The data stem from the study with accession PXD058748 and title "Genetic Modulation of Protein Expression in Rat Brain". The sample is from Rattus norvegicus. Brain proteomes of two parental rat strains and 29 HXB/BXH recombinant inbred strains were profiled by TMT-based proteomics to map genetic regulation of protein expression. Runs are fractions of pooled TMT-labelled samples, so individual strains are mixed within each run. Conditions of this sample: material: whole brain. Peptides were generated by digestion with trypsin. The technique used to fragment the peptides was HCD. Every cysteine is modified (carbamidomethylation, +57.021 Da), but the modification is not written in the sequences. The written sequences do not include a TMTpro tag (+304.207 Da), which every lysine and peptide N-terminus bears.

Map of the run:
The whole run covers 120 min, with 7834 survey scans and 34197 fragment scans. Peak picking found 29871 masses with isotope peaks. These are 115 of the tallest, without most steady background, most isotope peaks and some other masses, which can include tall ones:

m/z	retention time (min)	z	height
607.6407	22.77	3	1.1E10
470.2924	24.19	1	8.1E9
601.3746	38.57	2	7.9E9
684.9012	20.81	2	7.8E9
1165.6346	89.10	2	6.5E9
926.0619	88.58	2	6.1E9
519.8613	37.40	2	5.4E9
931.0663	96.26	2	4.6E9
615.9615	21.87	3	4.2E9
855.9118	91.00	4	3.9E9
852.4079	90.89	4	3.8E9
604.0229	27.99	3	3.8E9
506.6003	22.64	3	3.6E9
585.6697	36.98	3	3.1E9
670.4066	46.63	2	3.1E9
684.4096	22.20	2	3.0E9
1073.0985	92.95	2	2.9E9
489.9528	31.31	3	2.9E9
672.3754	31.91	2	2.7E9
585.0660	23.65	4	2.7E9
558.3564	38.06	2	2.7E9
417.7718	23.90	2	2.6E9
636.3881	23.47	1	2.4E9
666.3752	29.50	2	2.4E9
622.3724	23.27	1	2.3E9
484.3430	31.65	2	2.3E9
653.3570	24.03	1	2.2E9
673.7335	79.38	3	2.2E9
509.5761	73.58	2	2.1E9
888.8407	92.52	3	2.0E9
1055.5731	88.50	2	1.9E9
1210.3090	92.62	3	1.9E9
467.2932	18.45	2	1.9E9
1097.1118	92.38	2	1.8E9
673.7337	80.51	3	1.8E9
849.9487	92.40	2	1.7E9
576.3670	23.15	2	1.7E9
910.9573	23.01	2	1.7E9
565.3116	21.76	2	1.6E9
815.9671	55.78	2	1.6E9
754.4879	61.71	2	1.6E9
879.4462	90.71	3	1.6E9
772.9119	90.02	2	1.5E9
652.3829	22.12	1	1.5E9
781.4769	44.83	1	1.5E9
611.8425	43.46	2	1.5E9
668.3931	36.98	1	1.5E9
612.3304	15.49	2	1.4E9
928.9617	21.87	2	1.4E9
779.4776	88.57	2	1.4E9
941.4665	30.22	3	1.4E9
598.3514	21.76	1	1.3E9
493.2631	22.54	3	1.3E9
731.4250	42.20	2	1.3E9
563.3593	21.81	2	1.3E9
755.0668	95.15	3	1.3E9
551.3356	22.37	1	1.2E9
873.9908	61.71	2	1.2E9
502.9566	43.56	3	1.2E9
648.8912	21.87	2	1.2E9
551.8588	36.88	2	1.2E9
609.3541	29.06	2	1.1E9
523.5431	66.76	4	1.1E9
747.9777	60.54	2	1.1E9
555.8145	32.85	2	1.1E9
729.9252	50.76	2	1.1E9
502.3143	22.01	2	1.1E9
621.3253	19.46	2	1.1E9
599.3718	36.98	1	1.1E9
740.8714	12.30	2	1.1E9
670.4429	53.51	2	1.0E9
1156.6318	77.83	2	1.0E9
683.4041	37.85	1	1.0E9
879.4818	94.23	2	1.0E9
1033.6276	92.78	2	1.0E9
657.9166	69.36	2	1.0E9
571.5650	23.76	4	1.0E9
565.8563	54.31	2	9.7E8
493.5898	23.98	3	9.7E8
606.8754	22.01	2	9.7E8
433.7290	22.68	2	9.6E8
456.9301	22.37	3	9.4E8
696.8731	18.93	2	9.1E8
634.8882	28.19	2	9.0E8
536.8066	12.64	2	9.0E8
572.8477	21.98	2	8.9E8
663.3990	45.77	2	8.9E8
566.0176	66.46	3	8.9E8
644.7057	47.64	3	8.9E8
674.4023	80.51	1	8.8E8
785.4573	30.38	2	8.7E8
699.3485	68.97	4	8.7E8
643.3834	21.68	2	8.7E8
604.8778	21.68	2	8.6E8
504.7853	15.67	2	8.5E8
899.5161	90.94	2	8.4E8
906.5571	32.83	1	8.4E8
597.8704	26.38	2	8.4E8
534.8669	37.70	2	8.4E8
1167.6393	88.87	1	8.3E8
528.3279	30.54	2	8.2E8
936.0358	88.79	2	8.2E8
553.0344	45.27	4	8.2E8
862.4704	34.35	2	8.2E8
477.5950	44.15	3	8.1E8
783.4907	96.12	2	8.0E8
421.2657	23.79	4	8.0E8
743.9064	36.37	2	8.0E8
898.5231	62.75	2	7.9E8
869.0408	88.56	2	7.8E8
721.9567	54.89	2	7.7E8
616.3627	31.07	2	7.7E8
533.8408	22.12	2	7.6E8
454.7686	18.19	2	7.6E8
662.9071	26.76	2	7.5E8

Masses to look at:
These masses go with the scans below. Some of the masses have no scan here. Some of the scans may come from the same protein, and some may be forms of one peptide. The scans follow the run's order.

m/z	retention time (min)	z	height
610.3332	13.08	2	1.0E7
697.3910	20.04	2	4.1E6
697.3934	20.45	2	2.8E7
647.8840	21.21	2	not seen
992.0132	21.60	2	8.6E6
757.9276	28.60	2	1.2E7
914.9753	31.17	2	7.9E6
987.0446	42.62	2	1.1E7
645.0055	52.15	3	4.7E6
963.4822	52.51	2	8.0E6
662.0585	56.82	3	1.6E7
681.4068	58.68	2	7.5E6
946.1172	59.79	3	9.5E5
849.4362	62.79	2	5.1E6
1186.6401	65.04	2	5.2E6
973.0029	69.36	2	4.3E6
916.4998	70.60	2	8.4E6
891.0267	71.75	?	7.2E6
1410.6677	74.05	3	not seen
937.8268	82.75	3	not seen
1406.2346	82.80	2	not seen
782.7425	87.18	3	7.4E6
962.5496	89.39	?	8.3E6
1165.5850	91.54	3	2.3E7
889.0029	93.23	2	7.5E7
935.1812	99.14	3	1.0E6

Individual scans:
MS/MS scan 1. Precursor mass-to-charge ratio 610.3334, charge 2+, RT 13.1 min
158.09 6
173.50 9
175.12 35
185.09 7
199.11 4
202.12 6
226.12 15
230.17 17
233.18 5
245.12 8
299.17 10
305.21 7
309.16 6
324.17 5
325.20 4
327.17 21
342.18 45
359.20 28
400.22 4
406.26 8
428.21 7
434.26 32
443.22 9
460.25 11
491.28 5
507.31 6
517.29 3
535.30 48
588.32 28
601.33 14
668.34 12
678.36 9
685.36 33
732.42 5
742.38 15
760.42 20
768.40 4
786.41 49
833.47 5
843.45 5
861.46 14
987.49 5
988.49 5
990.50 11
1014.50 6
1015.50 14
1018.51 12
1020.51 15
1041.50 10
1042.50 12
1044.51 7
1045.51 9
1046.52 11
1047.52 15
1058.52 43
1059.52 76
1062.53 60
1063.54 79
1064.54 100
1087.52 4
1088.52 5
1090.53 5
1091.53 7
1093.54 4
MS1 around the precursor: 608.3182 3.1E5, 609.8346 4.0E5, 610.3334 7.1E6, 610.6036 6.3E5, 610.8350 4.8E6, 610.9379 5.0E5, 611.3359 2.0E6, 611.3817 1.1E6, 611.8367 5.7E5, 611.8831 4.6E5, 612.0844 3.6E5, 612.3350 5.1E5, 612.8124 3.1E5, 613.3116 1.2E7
Proposed peptide: ETPQTPSR
Confidence: 0.99
Fragment annotation: 786.41 [y7] | 535.30 [b2] | 342.18 [y3-NH3] | 175.12 [y1] | 685.36 [y6] | 434.26 [b1] | 359.20 [y3] | 327.17 [int(TPQ)] | 760.42 [b4] | 601.33 [p-H2O++] | 861.46 [b5] | 668.34 [y6-NH3] | 460.25 [y4] | 443.22 [y4-NH3] | 406.26 [a1] | 245.12 [y2-NH3] | 305.21 [cleaved tag] | 428.21 [int(TPQT)] | 309.16 [int(TPQ-H2O)] | 158.09 [y1-NH3] | 507.31 [a2] | 833.47 [a5] | 732.42 [a4] | 843.45 [b5-H2O] | 768.40 [y7-H2O] | 517.29 [b2-H2O]

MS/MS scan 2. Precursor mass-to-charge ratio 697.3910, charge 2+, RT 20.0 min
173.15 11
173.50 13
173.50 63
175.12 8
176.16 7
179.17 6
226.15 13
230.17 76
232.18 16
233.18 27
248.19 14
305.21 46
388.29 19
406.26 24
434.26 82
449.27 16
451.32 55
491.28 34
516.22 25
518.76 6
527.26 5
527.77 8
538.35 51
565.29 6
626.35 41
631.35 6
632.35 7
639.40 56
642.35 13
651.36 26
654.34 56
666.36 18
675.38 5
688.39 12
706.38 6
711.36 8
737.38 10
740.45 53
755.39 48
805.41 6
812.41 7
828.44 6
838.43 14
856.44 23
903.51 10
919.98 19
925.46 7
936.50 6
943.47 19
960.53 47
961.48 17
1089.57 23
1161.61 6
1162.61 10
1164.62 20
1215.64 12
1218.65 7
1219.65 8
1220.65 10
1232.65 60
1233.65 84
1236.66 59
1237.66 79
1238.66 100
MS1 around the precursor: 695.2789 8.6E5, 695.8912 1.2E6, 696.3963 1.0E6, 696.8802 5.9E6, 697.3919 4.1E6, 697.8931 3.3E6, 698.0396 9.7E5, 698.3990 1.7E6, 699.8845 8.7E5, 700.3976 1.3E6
Proposed peptide: EGYTTSK
Confidence: 0.99
Fragment annotation: 434.26 [b1] | 639.40 [y3] | 654.34 [b3] | 451.32 [y1] | 740.45 [y4] | 538.35 [y2] | 755.39 [b4] | 960.53 [y6] | 305.21 [cleaved tag] | 626.35 [a3] | 491.28 [b2] | 406.26 [a1] | 856.44 [b5] | 943.47 [b6] | 838.43 [b5-H2O] | 688.39 [p-H2O++] | 903.51 [y5] | 737.38 [b4-H2O] | 925.46 [b6-H2O] | 828.44 [a5]

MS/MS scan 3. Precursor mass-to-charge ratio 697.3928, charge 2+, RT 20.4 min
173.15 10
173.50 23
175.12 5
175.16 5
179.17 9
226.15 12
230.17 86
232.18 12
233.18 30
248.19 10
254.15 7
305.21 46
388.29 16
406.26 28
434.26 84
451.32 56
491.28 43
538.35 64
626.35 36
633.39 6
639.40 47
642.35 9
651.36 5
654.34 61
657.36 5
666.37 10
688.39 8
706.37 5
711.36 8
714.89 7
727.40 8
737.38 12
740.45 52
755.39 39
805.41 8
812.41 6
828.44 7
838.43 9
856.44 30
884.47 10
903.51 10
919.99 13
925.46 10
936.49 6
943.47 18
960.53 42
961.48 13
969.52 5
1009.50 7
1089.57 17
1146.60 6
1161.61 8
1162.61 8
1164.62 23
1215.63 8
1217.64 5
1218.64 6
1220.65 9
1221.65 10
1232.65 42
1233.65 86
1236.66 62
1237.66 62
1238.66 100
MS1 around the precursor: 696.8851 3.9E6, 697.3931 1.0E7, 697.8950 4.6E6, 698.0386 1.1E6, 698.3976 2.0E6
Same precursor as scan 2 and at about the same time. Shared peaks include that scan's b5, b6, y1, y2, y3, y4, y5 and y6.
Proposed peptide: EGYTTSK
Confidence: 0.99
Fragment annotation: 434.26 [b1] | 538.35 [y2] | 654.34 [b3] | 451.32 [y1] | 740.45 [y4] | 639.40 [y3] | 305.21 [cleaved tag] | 491.28 [b2] | 960.53 [y6] | 755.39 [b4] | 626.35 [a3] | 856.44 [b5] | 406.26 [a1] | 943.47 [b6] | 737.38 [b4-H2O] | 925.46 [b6-H2O] | 903.51 [y5] | 838.43 [b5-H2O] | 688.39 [p-H2O++] | 727.40 [a4] | 828.44 [a5]

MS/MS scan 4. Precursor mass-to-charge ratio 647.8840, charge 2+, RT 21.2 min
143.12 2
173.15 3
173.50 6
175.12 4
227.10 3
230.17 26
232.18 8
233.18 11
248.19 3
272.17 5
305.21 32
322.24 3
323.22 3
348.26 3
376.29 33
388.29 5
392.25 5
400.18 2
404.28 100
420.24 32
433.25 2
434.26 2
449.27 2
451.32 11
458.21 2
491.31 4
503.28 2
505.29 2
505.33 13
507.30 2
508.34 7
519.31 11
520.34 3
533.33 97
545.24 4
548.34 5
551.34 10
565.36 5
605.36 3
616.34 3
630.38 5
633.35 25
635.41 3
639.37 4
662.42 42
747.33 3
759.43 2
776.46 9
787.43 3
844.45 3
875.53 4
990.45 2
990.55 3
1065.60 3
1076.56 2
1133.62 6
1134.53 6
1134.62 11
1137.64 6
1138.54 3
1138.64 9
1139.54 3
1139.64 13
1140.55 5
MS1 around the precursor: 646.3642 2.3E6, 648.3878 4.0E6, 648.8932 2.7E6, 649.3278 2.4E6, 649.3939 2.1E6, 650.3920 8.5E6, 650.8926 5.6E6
Proposed peptide: DVNPGGK
Confidence: 0.99
Fragment annotation: 662.42 [y4] | 305.21 [cleaved tag] | 420.24 [b1] | 633.35 [b3] | 519.31 [b2] | 451.32 [y1] | 776.46 [y5] | 508.34 [y2] | 392.25 [a1] | 565.36 [y3] | 548.34 [y3-NH3] | 639.37 [p-NH3++] | 875.53 [y6] | 491.31 [a2] | 844.45 [b6] | 605.36 [a3] | 787.43 [b5] | 759.43 [y5-NH3]

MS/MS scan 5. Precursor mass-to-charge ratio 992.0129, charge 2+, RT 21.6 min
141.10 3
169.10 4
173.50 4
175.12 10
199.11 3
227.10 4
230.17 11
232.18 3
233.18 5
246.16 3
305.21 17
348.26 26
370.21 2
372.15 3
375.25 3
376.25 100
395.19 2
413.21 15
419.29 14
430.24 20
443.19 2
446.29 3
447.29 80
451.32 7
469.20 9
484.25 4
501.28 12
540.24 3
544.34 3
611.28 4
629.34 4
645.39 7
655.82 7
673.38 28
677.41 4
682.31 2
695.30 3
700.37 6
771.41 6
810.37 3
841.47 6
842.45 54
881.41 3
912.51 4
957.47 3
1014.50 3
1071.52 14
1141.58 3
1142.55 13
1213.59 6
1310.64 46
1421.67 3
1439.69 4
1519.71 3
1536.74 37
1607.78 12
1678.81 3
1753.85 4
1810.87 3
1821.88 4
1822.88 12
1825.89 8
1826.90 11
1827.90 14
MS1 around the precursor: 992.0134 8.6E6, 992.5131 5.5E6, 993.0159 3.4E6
Proposed peptide: AAPEPAAGGDAAAQAPSAR
Confidence: 0.99
Fragment annotation: 376.25 [b1] | 447.29 [b2] | 842.45 [y9] | 1310.64 [y15] | 1536.74 [y17] | 673.38 [b4] | 348.26 [a1] | 430.24 [y4] | 305.21 [cleaved tag] | 413.21 [y4-NH3] | 1071.52 [y12] | 419.29 [a2] | 1142.55 [y13] | 1607.78 [y18] | 501.28 [y5] | 175.12 [y1] | 469.20 [int(PAAGGD)] | 655.82 [y15++] | 645.39 [a4] | 841.47 [b6] | 771.41 [y8] | 1213.59 [y14] | 700.37 [y7] | 227.10 [int(PE)] | 169.10 [int(AP)] | 1439.69 [y16] | 912.51 [b7] | 484.25 [y5-NH3] | 629.34 [y6] | 1141.58 [b10] | 544.34 [b3] | 199.11 [int(PE-CO)] | 141.10 [int(AP-CO)] | 1014.50 [y11] | 246.16 [y2] | 1519.71 [y17-NH3] | 1421.67 [y16-H2O] | 957.47 [y10] | 395.19 [int(APEP)]

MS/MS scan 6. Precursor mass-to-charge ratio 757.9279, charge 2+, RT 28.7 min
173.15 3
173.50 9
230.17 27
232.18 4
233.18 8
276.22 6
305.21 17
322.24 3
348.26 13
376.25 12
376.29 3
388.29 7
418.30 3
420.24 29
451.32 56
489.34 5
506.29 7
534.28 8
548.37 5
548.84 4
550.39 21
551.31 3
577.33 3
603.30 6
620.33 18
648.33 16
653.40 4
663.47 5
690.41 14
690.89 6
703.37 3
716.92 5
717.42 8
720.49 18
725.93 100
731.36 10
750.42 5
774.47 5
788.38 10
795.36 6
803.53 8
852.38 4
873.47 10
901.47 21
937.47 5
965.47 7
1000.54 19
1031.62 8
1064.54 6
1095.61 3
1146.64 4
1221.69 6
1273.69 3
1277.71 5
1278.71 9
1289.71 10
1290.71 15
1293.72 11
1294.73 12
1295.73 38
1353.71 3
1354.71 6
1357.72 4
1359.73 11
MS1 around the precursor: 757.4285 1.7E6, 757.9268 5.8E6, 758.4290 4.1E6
Proposed peptide: DNNM(+15.99)GLVK
Confidence: 0.99
Fragment annotation: 725.93 [p-CH4SO++] | 451.32 [y1] | 420.24 [b1] | 550.39 [y2] | 901.47 [b6-CH4SO] | 1000.54 [b7-CH4SO] | 720.49 [y4] | 620.33 [a3] | 305.21 [cleaved tag] | 648.33 [b3] | 788.38 [b5-CH4SO] | 731.36 [b4-CH4SO] | 1031.62 [y7-CH4SO] | 803.53 [y5-CH4SO] | 534.28 [b2] | 506.29 [a2] | 965.47 [b6] | 795.36 [b4] | 1064.54 [b7] | 663.47 [y3] | 937.47 [a6] | 852.38 [b5] | 1095.61 [y7]

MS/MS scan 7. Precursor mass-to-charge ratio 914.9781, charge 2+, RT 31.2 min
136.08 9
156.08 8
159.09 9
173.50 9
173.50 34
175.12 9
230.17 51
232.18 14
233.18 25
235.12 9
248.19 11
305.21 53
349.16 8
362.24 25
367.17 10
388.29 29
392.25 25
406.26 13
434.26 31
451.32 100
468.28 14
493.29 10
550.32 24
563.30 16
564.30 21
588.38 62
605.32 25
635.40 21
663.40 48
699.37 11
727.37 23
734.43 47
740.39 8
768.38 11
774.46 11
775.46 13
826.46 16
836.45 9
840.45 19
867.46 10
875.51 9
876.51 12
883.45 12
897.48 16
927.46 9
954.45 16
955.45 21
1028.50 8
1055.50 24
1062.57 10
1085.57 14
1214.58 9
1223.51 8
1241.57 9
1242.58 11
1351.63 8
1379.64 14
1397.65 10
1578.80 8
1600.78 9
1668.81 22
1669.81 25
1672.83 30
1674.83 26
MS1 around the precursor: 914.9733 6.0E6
Proposed peptide: GGGEYGETWHK
Confidence: 0.99
Fragment annotation: 451.32 [y1] | 588.38 [y2] | 305.21 [cleaved tag] | 362.24 [b1] | 605.32 [b4] | 1055.50 [b8] | 954.45 [b7] | 774.46 [y3] | 768.38 [b5] | 1242.58 [b9 isotope] | 159.09 [imm(W)] | 1241.57 [b9] | 875.51 [y4] | 136.08 [imm(Y)] | 740.39 [a5]

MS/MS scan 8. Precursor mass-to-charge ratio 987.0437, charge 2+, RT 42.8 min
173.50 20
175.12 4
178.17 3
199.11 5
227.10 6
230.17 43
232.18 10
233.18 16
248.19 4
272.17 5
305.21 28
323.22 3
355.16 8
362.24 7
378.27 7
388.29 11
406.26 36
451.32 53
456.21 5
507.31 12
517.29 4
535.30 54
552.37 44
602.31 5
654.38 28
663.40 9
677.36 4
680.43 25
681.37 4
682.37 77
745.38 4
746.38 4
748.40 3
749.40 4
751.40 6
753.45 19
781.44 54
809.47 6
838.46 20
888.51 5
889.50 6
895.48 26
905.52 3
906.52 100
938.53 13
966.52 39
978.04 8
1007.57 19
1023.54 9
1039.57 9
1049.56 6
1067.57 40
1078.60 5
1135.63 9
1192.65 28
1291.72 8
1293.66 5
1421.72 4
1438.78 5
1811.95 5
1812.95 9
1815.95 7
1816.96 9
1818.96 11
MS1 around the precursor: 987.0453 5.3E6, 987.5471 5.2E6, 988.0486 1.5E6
Proposed peptide: TEFVGGATPEQTK
Confidence: 0.99
Fragment annotation: 906.52 [y5] | 682.37 [b3] | 535.30 [b2] | 781.44 [b4] | 451.32 [y1] | 552.37 [y2] | 1067.57 [b8] | 966.52 [b7] | 406.26 [b1] | 1192.65 [y9] | 305.21 [cleaved tag] | 654.38 [a3] | 895.48 [b6] | 680.43 [y3] | 838.46 [b5] | 1007.57 [y6] | 753.45 [a4] | 938.53 [a7] | 507.31 [a2] | 1135.63 [y8] | 1039.57 [a8] | 663.40 [y3-NH3] | 1291.72 [y10] | 978.04 [p-H2O++] | 355.16 [int(PEQ)] | 378.27 [a1] | 889.50 [y5-NH3] | 227.10 [int(PE)] | 1049.56 [b8-H2O] | 809.47 [y4] | 888.51 [y5-H2O] | 1438.78 [y11] | 1293.66 [b10] | 456.21 [int(TPEQ)] | 1078.60 [y7] | 199.11 [int(TP)] | 517.29 [b2-H2O] | 1421.72 [b11]

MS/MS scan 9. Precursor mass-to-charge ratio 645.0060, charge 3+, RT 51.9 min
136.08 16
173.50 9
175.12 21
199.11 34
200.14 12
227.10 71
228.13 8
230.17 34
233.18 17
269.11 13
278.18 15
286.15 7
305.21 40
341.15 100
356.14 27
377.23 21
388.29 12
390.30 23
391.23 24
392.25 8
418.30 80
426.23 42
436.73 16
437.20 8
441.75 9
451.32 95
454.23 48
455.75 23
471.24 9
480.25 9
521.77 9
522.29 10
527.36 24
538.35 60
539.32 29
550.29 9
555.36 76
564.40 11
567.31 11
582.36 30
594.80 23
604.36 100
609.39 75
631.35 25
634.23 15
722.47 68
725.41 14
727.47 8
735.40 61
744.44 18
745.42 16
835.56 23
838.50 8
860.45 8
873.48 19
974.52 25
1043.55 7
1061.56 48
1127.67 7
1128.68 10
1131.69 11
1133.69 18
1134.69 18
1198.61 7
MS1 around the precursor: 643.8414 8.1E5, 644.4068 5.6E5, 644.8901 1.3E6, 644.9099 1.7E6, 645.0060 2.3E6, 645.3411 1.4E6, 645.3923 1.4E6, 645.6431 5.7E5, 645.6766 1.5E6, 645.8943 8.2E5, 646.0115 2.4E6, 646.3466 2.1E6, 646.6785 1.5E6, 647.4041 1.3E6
Proposed peptide: LADMHSTEISLQQR
Confidence: 0.99
Fragment annotation: 604.36 [b3] | 418.30 [b1] | 735.40 [b4] | 1061.56 [y9] | 305.21 [cleaved tag] | 631.35 [y5] | 974.52 [y8] | 390.30 [a1] | 175.12 [y1] | 873.48 [y7] | 744.44 [y6] | 436.73 [b5++] | 480.25 [b6++] | 521.77 [b7-H2O++] | 471.24 [b6-H2O++] | 1198.61 [y10] | 1043.55 [y9-H2O] | 286.15 [y2-NH3]

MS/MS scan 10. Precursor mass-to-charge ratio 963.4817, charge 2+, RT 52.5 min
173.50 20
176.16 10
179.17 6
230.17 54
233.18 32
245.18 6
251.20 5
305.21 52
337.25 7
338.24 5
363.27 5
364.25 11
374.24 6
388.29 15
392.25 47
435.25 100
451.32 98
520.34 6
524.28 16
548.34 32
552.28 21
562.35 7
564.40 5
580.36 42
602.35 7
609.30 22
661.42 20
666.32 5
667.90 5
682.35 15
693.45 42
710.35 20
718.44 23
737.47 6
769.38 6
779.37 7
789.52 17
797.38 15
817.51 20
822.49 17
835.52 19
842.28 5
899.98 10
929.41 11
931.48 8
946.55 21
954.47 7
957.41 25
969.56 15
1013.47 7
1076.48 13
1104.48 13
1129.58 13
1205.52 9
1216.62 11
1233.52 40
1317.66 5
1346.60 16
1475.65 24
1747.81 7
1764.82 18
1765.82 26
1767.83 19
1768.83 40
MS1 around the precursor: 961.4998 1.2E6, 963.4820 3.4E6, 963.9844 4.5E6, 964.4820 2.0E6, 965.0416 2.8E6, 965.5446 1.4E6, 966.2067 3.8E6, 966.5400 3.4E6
Proposed peptide: SCGTSCFELEK
Confidence: 0.99
Fragment annotation: 451.32 [y1] | 305.21 [cleaved tag] | 392.25 [b1] | 693.45 [y3] | 580.36 [y2] | 1233.52 [b8] | 957.41 [b6] | 1475.65 [b10] | 609.30 [b3] | 552.28 [b2] | 710.35 [b4] | 822.49 [y4] | 1346.60 [b9] | 524.28 [a2] | 969.56 [y5] | 682.35 [a4] | 797.38 [b5] | 1104.48 [b7] | 1076.48 [a7] | 1129.58 [y6] | 929.41 [a6] | 1216.62 [y7] | 364.25 [a1] | 1205.52 [a8] | 954.47 [p-H2O++] | 562.35 [y2-H2O] | 779.37 [b5-H2O] | 769.38 [a5] | 1317.66 [y8]

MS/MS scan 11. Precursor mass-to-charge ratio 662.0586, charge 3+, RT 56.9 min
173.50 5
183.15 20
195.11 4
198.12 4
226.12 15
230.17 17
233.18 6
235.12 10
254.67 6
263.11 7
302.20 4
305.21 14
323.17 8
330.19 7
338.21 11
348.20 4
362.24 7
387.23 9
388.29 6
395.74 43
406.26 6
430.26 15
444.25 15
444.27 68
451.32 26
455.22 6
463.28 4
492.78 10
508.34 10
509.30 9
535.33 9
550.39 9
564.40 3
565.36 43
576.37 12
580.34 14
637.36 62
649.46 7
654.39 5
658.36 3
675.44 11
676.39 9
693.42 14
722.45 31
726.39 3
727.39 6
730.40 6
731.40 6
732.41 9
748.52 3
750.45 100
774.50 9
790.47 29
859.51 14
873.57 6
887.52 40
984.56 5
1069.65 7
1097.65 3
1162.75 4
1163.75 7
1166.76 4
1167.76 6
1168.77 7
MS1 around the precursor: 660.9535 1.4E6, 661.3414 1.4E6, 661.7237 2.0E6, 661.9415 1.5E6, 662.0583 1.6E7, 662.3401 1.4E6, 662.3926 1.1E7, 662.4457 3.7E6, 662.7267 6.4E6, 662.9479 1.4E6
Proposed peptide: GFAGLHPIPPQGGK
Confidence: 0.99
Fragment annotation: 750.45 [b5] | 444.27 [y6++] | 637.36 [b4] | 395.74 [y5++] | 565.36 [y3] | 722.45 [a5] | 790.47 [y5] | 451.32 [y1] | 226.12 [int(PQ)] | 444.25 [b6++] | 693.42 [y4] | 305.21 [cleaved tag] | 580.34 [b3] | 235.12 [int(HP)] | 492.78 [b7++] | 508.34 [y2] | 509.30 [b2] | 676.39 [y4-NH3] | 387.23 [y5-NH3++] | 323.17 [int(PPQ)] | 1069.65 [a8] | 362.24 [b1] | 254.67 [y2++] | 730.40 [b12-NH3++] | 984.56 [b7] | 348.20 [int(LHP)] | 195.11 [int(PP)] | 198.12 [int(PQ-CO)] | 1097.65 [b8]

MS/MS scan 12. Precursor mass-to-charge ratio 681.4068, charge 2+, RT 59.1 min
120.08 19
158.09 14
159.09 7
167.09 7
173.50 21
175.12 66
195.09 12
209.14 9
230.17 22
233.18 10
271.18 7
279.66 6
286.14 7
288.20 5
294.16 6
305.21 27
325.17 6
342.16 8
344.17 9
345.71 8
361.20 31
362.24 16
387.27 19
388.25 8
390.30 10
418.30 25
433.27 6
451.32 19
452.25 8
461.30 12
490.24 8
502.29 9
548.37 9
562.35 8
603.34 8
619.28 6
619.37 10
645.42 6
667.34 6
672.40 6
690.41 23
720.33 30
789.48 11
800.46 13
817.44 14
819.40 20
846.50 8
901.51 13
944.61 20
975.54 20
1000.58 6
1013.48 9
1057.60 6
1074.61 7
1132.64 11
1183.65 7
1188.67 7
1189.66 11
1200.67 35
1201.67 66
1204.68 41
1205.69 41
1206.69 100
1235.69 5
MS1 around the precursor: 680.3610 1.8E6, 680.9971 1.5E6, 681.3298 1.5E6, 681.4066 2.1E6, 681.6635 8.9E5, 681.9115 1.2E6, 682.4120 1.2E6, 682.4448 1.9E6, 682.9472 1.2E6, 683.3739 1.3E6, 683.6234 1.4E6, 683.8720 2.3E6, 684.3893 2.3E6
Proposed peptide: GVTGAVGEVLR
Confidence: 0.99
Fragment annotation: 175.12 [y1] | 305.21 [cleaved tag] | 690.41 [b5] | 975.54 [b8] | 387.27 [y3] | 362.24 [b1] | 158.09 [y1-NH3] | 901.51 [y9] | 800.46 [y8] | 461.30 [b2] | 789.48 [b6] | 619.37 [b4] | 562.35 [b3] | 846.50 [b7] | 286.14 [int(VGE)] | 1074.61 [b9] | 271.18 [y2-NH3] | 672.40 [y6] | 1000.58 [y10] | 288.20 [y2]

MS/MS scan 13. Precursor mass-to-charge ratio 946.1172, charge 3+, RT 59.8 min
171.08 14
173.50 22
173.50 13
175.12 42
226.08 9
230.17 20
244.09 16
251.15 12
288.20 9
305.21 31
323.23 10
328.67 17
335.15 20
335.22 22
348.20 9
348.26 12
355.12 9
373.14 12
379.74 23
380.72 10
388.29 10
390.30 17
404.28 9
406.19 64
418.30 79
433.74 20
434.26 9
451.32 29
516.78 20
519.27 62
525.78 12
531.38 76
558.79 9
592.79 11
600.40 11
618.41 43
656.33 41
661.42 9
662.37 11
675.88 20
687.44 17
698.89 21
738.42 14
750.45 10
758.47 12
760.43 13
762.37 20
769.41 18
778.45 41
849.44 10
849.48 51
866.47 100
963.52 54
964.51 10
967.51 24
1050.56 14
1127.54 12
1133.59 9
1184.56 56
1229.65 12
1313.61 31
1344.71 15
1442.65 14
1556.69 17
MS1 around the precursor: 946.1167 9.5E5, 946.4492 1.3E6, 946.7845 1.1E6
Proposed peptide: IISCANSTENEEGCTPLHLACR
Confidence: 0.99
Fragment annotation: 866.47 [y7] | 418.30 [b1] | 531.38 [b2] | 406.19 [y3] | 519.27 [y4] | 1184.56 [y10] | 963.52 [b6] | 849.48 [b5] | 618.41 [b3] | 175.12 [y1] | 656.33 [y5] | 778.45 [b4] | 305.21 [cleaved tag] | 1313.61 [y11] | 967.51 [y8] | 433.74 [y7++] | 335.15 [y2] | 769.41 [y6] | 1556.69 [y13] | 328.67 [y5++] | 390.30 [a1] | 244.09 [int(EN)] | 1442.65 [y12] | 1050.56 [b7] | 760.43 [b4-H2O] | 373.14 [int(ENE)] | 1127.54 [y9] | 251.15 [int(LH)] | 592.79 [y10++] | 600.40 [b3-H2O] | 750.45 [a4] | 849.44 [y7-NH3] | 348.20 [int(PLH)] | 1133.59 [b8-H2O] | 226.08 [int(EN-H2O)] | 355.12 [int(ENE-H2O)]

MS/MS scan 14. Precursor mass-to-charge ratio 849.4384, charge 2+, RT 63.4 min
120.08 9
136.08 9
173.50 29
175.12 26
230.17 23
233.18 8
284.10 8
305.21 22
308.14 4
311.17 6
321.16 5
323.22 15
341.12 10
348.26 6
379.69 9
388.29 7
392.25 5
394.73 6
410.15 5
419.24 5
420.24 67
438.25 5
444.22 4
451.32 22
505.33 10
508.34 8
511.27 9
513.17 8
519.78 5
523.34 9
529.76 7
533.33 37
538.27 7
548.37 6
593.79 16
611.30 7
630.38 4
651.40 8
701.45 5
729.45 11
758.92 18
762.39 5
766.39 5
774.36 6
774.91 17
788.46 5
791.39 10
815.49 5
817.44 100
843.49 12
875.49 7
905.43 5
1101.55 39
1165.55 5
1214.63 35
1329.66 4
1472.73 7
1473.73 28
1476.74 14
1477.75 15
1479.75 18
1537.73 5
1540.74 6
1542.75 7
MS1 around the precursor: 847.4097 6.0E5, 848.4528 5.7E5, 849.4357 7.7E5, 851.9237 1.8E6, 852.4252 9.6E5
Proposed peptide: DIPVNPM(+15.99)CIYR
Confidence: 0.99
Fragment annotation: 817.44 [p-CH4SO++] | 420.24 [b1] | 1101.55 [y9-CH4SO] | 533.33 [b2] | 1214.63 [y10-CH4SO] | 175.12 [y1] | 305.21 [cleaved tag] | 843.49 [b5] | 729.45 [b4] | 505.33 [a2] | 791.39 [y6-CH4SO] | 136.08 [imm(Y)] | 611.30 [y4] | 311.17 [int(PVN)] | 321.16 [y2-NH3] | 1165.55 [y9] | 701.45 [a4] | 815.49 [a5] | 392.25 [a1] | 905.43 [y7-CH4SO] | 630.38 [b3]

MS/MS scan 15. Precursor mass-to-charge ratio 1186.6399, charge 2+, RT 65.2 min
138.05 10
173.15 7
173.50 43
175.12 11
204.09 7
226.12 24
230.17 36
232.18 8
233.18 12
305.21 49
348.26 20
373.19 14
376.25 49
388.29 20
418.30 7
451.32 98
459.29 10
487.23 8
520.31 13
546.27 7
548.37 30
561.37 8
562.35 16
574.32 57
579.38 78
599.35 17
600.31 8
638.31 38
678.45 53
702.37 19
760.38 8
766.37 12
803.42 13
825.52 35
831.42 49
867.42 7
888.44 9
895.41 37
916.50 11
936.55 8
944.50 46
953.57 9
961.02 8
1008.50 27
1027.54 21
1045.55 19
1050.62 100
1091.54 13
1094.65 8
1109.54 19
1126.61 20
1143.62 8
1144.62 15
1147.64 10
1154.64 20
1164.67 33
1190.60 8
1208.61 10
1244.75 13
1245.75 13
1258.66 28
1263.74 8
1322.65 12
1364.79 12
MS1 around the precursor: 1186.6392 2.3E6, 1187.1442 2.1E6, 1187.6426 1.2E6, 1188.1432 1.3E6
Proposed peptide: AM(+15.99)DQEITVNPQFVQK
Confidence: 0.99
Fragment annotation: 1050.62 [y6] | 451.32 [y1] | 579.38 [y2] | 574.32 [b3-CH4SO] | 678.45 [y3] | 376.25 [b1] | 305.21 [cleaved tag] | 831.42 [b5-CH4SO] | 944.50 [b6-CH4SO] | 638.31 [b3] | 895.41 [b5] | 825.52 [y4] | 1164.67 [y7] | 1258.66 [b9-CH4SO] | 1008.50 [b6] | 226.12 [int(PQ)] | 348.26 [a1] | 1154.64 [p-CH4SO++] | 1109.54 [b7] | 1045.55 [b7-CH4SO] | 702.37 [b4-CH4SO] | 562.35 [y2-NH3] | 1144.62 [b8-CH4SO] | 373.19 [int(PQF)] | 1091.54 [b7-H2O] | 1322.65 [b9] | 1364.79 [y9] | 766.37 [b4] | 916.50 [y13-H2O++] | 459.29 [b2-CH4SO] | 1208.61 [b8] | 1147.64 [y7-NH3] | 953.57 [y5] | 487.23 [int(NPQF)] | 600.31 [int(PQFVQ)] | 561.37 [y2-H2O] | 1263.74 [y8] | 936.55 [y5-NH3] | 1190.60 [b8-H2O] | 867.42 [a5]

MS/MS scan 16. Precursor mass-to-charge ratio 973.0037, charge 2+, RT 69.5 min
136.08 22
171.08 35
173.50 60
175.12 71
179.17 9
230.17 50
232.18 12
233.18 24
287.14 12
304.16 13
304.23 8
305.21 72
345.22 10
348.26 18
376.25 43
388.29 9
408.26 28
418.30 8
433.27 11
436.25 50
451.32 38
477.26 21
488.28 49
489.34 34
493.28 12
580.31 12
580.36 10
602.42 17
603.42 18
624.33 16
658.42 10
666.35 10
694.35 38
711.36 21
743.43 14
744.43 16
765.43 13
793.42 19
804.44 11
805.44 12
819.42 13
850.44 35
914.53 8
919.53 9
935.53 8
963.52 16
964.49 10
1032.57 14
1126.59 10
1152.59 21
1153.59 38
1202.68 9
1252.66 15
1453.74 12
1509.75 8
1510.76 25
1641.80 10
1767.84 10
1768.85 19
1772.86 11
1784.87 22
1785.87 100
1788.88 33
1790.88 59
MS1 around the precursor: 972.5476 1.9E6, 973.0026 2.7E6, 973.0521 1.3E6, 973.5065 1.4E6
Proposed peptide: MGSNVGIYTTEALER
Confidence: 0.99
Fragment annotation: 305.21 [cleaved tag] | 175.12 [y1] | 436.25 [b1] | 488.28 [y4] | 694.35 [b4] | 850.44 [b6] | 408.26 [a1] | 1510.76 [b12-H2O] | 136.08 [imm(Y)] | 1152.59 [y10] | 793.42 [b5] | 963.52 [b7] | 765.43 [a5] | 819.42 [y7] | 304.16 [y2] | 580.31 [b3] | 287.14 [y2-NH3] | 493.28 [b2] | 1126.59 [b8] | 666.35 [a4] | 964.49 [p-NH3++] | 935.53 [a7] | 1509.75 [y14]

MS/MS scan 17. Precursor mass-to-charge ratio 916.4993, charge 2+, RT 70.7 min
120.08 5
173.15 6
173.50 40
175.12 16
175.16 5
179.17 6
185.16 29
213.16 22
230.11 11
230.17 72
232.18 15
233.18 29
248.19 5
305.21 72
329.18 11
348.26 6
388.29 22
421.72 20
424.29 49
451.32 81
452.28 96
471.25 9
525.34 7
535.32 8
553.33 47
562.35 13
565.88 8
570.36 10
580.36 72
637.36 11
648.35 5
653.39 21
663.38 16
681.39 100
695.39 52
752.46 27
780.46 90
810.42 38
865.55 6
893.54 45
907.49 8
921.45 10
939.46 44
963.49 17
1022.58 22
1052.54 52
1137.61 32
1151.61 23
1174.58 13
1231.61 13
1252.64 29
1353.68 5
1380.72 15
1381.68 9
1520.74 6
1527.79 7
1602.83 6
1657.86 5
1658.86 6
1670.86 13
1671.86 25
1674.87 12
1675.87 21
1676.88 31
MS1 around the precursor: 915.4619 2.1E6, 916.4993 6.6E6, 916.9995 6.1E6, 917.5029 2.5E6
Proposed peptide: FTQVLEDDEK
Confidence: 0.99
Fragment annotation: 681.39 [b3] | 452.28 [b1] | 780.46 [b4] | 451.32 [y1] | 580.36 [y2] | 305.21 [cleaved tag] | 695.39 [y3] | 1052.54 [y6] | 424.29 [a1] | 553.33 [b2] | 893.54 [b5] | 939.46 [y5] | 810.42 [y4] | 1137.61 [b7] | 185.16 [int(VL-CO)] | 1252.64 [b8] | 752.46 [a4] | 1151.61 [y7] | 213.16 [int(VL)] | 1022.58 [b6] | 653.39 [a3] | 663.38 [b3-H2O] | 1380.72 [y9] | 562.35 [y2-H2O] | 230.11 [int(TQ)] | 329.18 [int(TQV)] | 921.45 [y5-H2O] | 1381.68 [b9] | 535.32 [b2-H2O] | 907.49 [p-H2O++] | 525.34 [a2] | 865.55 [a5] | 120.08 [imm(F)] | 1353.68 [a9]

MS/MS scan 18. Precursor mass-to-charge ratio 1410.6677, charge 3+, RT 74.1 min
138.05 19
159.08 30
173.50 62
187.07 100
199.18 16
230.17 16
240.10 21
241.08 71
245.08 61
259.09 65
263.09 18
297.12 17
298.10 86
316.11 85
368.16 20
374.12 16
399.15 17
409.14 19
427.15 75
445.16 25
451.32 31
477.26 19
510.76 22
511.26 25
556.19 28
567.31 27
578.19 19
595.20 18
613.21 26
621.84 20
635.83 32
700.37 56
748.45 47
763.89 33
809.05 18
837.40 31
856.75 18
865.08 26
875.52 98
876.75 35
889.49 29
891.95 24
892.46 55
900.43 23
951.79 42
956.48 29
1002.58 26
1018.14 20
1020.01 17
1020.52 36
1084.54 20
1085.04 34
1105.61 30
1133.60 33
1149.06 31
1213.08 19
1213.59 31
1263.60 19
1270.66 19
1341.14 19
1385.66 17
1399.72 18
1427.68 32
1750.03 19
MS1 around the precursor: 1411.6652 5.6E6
Proposed peptide: RAACEQLHQQQQQQQEETTAATLLLQGEEEGEED
Confidence: 0.90
Fragment annotation: 298.10 [int(GEE-H2O)] | 316.11 [int(GEE)] | 245.08 [y2-H2O] | 892.46 [b5] | 1020.52 [b6] | 763.89 [b10++] | 1133.60 [b7] | 635.83 [b8++] | 1213.59 [b17++ isotope] | 1105.61 [a7] | 567.31 [b7++] | 511.26 [b6++ isotope] | 445.16 [int(GEEE)] | 891.95 [b12++] | 510.76 [b6++] | 578.19 [y5] | 1263.60 [b18++] | 1341.14 [b20-NH3++] | 1270.66 [b8] | 1213.08 [b17++] | 263.09 [y2] | 1020.01 [b14++] | 374.12 [y3-H2O]

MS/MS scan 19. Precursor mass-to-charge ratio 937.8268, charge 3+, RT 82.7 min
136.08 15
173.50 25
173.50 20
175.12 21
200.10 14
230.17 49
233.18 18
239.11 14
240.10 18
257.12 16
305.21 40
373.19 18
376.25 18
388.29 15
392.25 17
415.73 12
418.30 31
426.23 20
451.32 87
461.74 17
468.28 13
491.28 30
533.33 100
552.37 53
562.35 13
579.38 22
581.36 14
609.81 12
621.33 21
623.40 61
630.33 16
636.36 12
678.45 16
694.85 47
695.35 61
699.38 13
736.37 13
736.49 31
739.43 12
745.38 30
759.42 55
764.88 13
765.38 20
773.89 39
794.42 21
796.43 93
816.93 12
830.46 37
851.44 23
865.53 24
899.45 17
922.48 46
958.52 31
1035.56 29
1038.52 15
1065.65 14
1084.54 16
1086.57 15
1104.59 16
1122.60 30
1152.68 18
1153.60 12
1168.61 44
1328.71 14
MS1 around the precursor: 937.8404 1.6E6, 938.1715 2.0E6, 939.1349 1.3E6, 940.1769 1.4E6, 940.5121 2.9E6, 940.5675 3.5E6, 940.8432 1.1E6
Proposed peptide: LDPEAQQQLTTNPFQPGPEQLR
Confidence: 0.90
Fragment annotation: 533.33 [b2] | 796.43 [y7] | 759.42 [b4] | 1168.61 [y10] | 305.21 [cleaved tag] | 830.46 [b5] | 418.30 [b1] | 958.52 [b6] | 175.12 [y1] | 373.19 [int(PFQ)] | 1086.57 [b7] | 699.38 [y6]

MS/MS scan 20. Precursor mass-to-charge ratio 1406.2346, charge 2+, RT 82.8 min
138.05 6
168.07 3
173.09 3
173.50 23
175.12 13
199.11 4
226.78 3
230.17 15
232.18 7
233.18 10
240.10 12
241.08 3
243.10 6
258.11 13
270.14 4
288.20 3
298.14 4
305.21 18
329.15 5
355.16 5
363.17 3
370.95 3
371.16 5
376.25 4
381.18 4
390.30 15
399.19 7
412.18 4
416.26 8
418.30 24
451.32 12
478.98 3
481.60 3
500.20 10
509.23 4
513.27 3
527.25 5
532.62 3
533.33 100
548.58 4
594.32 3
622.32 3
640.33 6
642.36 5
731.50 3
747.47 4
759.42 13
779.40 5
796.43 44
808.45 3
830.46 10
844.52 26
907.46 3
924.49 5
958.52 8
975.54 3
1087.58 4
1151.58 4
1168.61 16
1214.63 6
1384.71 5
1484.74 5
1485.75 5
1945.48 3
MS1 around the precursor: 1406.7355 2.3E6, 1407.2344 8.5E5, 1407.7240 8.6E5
The same neutral mass as scan 19, in a different charge state and at about the same time. The peaks in common include that scan's b1, b2, b4, b5, b6, y1, y7 and y10.
Proposed peptide: LDPEAQQQLTTNPFQPGPEQLR
Confidence: 0.99
Fragment annotation: 533.33 [b2] | 796.43 [y7] | 418.30 [b1] | 305.21 [cleaved tag] | 1168.61 [y10] | 390.30 [a1] | 175.12 [y1] | 258.11 [int(EQ)] | 759.42 [b4] | 240.10 [int(EQ-H2O)] | 830.46 [b5] | 958.52 [b6] | 416.26 [y3] | 1214.63 [b8] | 355.16 [int(PEQ)] | 1485.75 [y13 isotope] | 1484.74 [y13] | 642.36 [y5] | 779.40 [y7-NH3] | 329.15 [int(EAQ)] | 924.49 [y8] | 412.18 [int(GPEQ)] | 298.14 [int(PEA)] | 1151.58 [y10-NH3] | 381.18 [int(PGPE)] | 509.23 [int(PGPEQ)] | 622.32 [int(PGPEQL)] | 288.20 [y2] | 907.46 [y8-NH3]

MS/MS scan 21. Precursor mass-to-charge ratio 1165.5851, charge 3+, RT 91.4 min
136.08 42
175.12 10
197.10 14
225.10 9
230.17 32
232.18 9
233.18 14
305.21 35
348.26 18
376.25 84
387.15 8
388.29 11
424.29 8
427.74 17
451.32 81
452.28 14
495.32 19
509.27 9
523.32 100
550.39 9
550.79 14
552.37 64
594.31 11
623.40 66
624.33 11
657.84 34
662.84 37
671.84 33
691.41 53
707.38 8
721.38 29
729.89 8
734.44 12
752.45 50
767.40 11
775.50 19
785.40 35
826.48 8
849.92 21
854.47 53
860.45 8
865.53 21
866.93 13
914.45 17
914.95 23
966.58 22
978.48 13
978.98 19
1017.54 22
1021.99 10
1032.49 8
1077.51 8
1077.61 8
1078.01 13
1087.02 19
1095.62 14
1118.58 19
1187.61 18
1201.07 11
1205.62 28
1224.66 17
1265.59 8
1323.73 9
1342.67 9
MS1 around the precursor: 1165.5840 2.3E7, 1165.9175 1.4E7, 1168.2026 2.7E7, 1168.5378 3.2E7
Proposed peptide: AFPAYYTSHVQEEQSEVEETIEATK
Confidence: 0.99
Fragment annotation: 523.32 [b2] | 376.25 [b1] | 451.32 [y1] | 623.40 [y3] | 552.37 [y2] | 854.47 [b5] | 691.41 [b4] | 752.45 [y4] | 136.08 [imm(Y)] | 662.84 [b9-H2O++] | 305.21 [cleaved tag] | 785.40 [b11++] | 671.84 [b9++] | 721.38 [b10++] | 1205.62 [b8] | 914.95 [b13++ isotope] | 1017.54 [b6] | 966.58 [y6] | 865.53 [y5] | 849.92 [b12++] | 1118.58 [b7] | 495.32 [a2] | 978.98 [b14++ isotope] | 1187.61 [b8-H2O] | 348.26 [a1] | 1224.66 [y8] | 914.45 [b13++] | 1095.62 [y7] | 197.10 [int(SH-CO)] | 1078.01 [b16-NH3++] | 978.48 [b14++] | 734.44 [y4-H2O] | 1021.99 [b15++] | 225.10 [int(SH)] | 1342.67 [b9] | 1323.73 [y9] | 387.15 [int(QEE)] | 826.48 [a5] | 1077.51 [b16-H2O++] | 1077.61 [y7-H2O]

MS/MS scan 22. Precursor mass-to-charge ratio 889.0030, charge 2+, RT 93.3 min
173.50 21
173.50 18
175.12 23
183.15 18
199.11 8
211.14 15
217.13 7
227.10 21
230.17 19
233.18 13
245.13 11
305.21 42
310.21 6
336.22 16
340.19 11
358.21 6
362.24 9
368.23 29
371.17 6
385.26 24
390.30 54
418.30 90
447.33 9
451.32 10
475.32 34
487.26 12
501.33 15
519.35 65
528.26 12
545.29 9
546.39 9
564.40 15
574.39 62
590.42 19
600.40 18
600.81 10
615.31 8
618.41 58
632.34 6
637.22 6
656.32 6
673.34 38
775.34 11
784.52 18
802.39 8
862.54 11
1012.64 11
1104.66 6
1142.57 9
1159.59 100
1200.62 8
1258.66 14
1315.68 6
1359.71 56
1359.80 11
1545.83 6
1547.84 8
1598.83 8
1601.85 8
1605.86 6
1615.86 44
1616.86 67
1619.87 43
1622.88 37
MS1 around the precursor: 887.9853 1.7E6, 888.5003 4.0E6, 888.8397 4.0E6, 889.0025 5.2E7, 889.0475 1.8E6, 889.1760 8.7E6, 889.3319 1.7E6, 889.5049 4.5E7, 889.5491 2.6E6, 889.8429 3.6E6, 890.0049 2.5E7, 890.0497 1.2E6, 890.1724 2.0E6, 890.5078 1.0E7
Proposed peptide: ITVPFLEQCPIR
Confidence: 0.99
Fragment annotation: 1159.59 [y9] | 418.30 [b1] | 519.35 [b2] | 618.41 [b3] | 1359.71 [y11] | 390.30 [a1] | 305.21 [cleaved tag] | 673.34 [y5] | 368.23 [y3-NH3] | 385.26 [y3] | 175.12 [y1] | 590.42 [a3] | 600.40 [b3-H2O] | 183.15 [int(PI-CO)] | 501.33 [b2-H2O] | 211.14 [int(PI)] | 1258.66 [y10] | 487.26 [int(PFLE)] | 528.26 [y4-NH3] | 245.13 [int(PF)] | 775.34 [int(PFLEQC)] | 862.54 [b5] | 545.29 [y4] | 1142.57 [y9-NH3] | 802.39 [y6] | 615.31 [int(PFLEQ)] | 217.13 [int(PF-CO)] | 371.17 [int(CPI)] | 656.32 [y5-NH3] | 1104.66 [b7] | 358.21 [int(PFL)]

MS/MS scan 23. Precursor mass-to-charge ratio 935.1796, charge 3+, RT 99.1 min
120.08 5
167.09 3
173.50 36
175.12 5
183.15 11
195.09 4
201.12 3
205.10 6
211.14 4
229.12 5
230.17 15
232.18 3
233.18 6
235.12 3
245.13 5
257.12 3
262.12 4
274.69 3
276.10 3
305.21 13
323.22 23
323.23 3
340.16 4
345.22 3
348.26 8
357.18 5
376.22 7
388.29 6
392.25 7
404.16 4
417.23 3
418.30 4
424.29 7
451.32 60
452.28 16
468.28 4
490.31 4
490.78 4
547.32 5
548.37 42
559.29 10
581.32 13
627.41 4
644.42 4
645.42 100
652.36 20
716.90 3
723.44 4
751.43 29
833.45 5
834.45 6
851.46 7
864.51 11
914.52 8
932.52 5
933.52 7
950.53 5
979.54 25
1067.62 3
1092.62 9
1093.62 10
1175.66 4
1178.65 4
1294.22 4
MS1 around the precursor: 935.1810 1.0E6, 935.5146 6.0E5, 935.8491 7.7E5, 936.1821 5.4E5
Proposed peptide: FEAVLDLM(+15.99)QQLQDLGHPPK
Confidence: 0.99
Fragment annotation: 645.42 [y3] | 451.32 [y1] | 548.37 [y2] | 751.43 [b4] | 979.54 [b6] | 323.22 [y3++] | 652.36 [b3] | 452.28 [b1] | 305.21 [cleaved tag] | 581.32 [b2] | 864.51 [b5] | 1093.62 [b7 isotope] | 1092.62 [b7] | 424.29 [a1] | 229.12 [int(LD)] | 120.08 [imm(F)] | 357.18 [int(LQD)] | 195.09 [int(GH)] | 723.44 [a4] | 1175.66 [b8-CH4SO] | 627.41 [y3-H2O] | 1178.65 [y8-NH3] | 404.16 [int(M(+15.99)QQ)] | 167.09 [int(GH-CO)] | 235.12 [int(HP)] | 1067.62 [y7] | 274.69 [y2++] | 201.12 [int(LD-CO)] | 257.12 [int(QQ)] | 276.10 [int(M(+15.99)Q)]

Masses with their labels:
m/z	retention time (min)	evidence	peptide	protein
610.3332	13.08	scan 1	ETPQTPSR	Srrm2
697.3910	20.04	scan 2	EGYTTSK	Prep
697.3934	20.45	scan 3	EGYTTSK	Prep
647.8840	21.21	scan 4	DVNPGGK	Srrm2
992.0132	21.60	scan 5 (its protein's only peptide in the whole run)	AAPEPAAGGDAAAQAPSAR	Crls1 (rests on one peptide)
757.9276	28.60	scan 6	DNNM(+15.99)GLVK	Cops3
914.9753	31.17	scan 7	GGGEYGETWHK	Prep
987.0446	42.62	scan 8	TEFVGGATPEQTK	Atg2b
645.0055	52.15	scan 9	LADMHSTEISLQQR	Nup155
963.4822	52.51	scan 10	SCGTSCFELEK	Pde10a
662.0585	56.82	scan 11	GFAGLHPIPPQGGK	Fam120c
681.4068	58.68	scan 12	GVTGAVGEVLR	Atg2b
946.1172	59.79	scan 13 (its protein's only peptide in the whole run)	IISCANSTENEEGCTPLHLACR	Pla2g6 (rests on one peptide)
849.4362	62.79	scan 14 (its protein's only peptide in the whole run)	DIPVNPM(+15.99)CIYR	Antithrombin-III (A6ID68) (rests on one peptide)
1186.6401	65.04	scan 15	AM(+15.99)DQEITVNPQFVQK	Cops3
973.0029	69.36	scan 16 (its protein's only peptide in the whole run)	MGSNVGIYTTEALER	Hbq1b (rests on one peptide)
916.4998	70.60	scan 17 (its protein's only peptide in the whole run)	FTQVLEDDEK	Pds5b (rests on one peptide)
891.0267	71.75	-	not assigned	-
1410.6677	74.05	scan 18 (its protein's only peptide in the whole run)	RAACEQLHQQQQQQQEETTAATLLLQGEEEGEED	RCG49429 (A6J305) (rests on one peptide)
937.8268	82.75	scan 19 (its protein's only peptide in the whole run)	LDPEAQQQLTTNPFQPGPEQLR	Cgref1 (rests on one peptide)
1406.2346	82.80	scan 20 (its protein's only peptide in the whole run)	LDPEAQQQLTTNPFQPGPEQLR	Cgref1 (rests on one peptide)
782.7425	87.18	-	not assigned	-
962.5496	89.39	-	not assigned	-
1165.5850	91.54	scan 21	AFPAYYTSHVQEEQSEVEETIEATK	Nefl
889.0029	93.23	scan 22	ITVPFLEQCPIR	Prep
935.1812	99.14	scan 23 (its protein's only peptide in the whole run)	FEAVLDLM(+15.99)QQLQDLGHPPK	Pex19 (rests on one peptide)

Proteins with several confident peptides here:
- Scans 1 and 4: 2 peptides of Serine/arginine repetitive matrix 2 (Srrm2, A0A8I6A2Y2). These scans cover residues 102-108 and 1427-1434 of its 2707 residues.
- Scans 2, 3, 7 and 22: 3 peptides of Prolyl endopeptidase (Prep, O70196). These scans cover residues 49-60, 506-516 and 540-546 of its 710 residues.
- Scans 6 and 15: 2 peptides of COP9 signalosome complex subunit 3 (Cops3, Q68FW9). These scans cover residues 289-296 and 392-406 of its 423 residues.
- Scans 8 and 12: 2 peptides of Autophagy related 2B (Atg2b, F1MAF8). These scans cover residues 790-802 and 2021-2031 of its 2076 residues.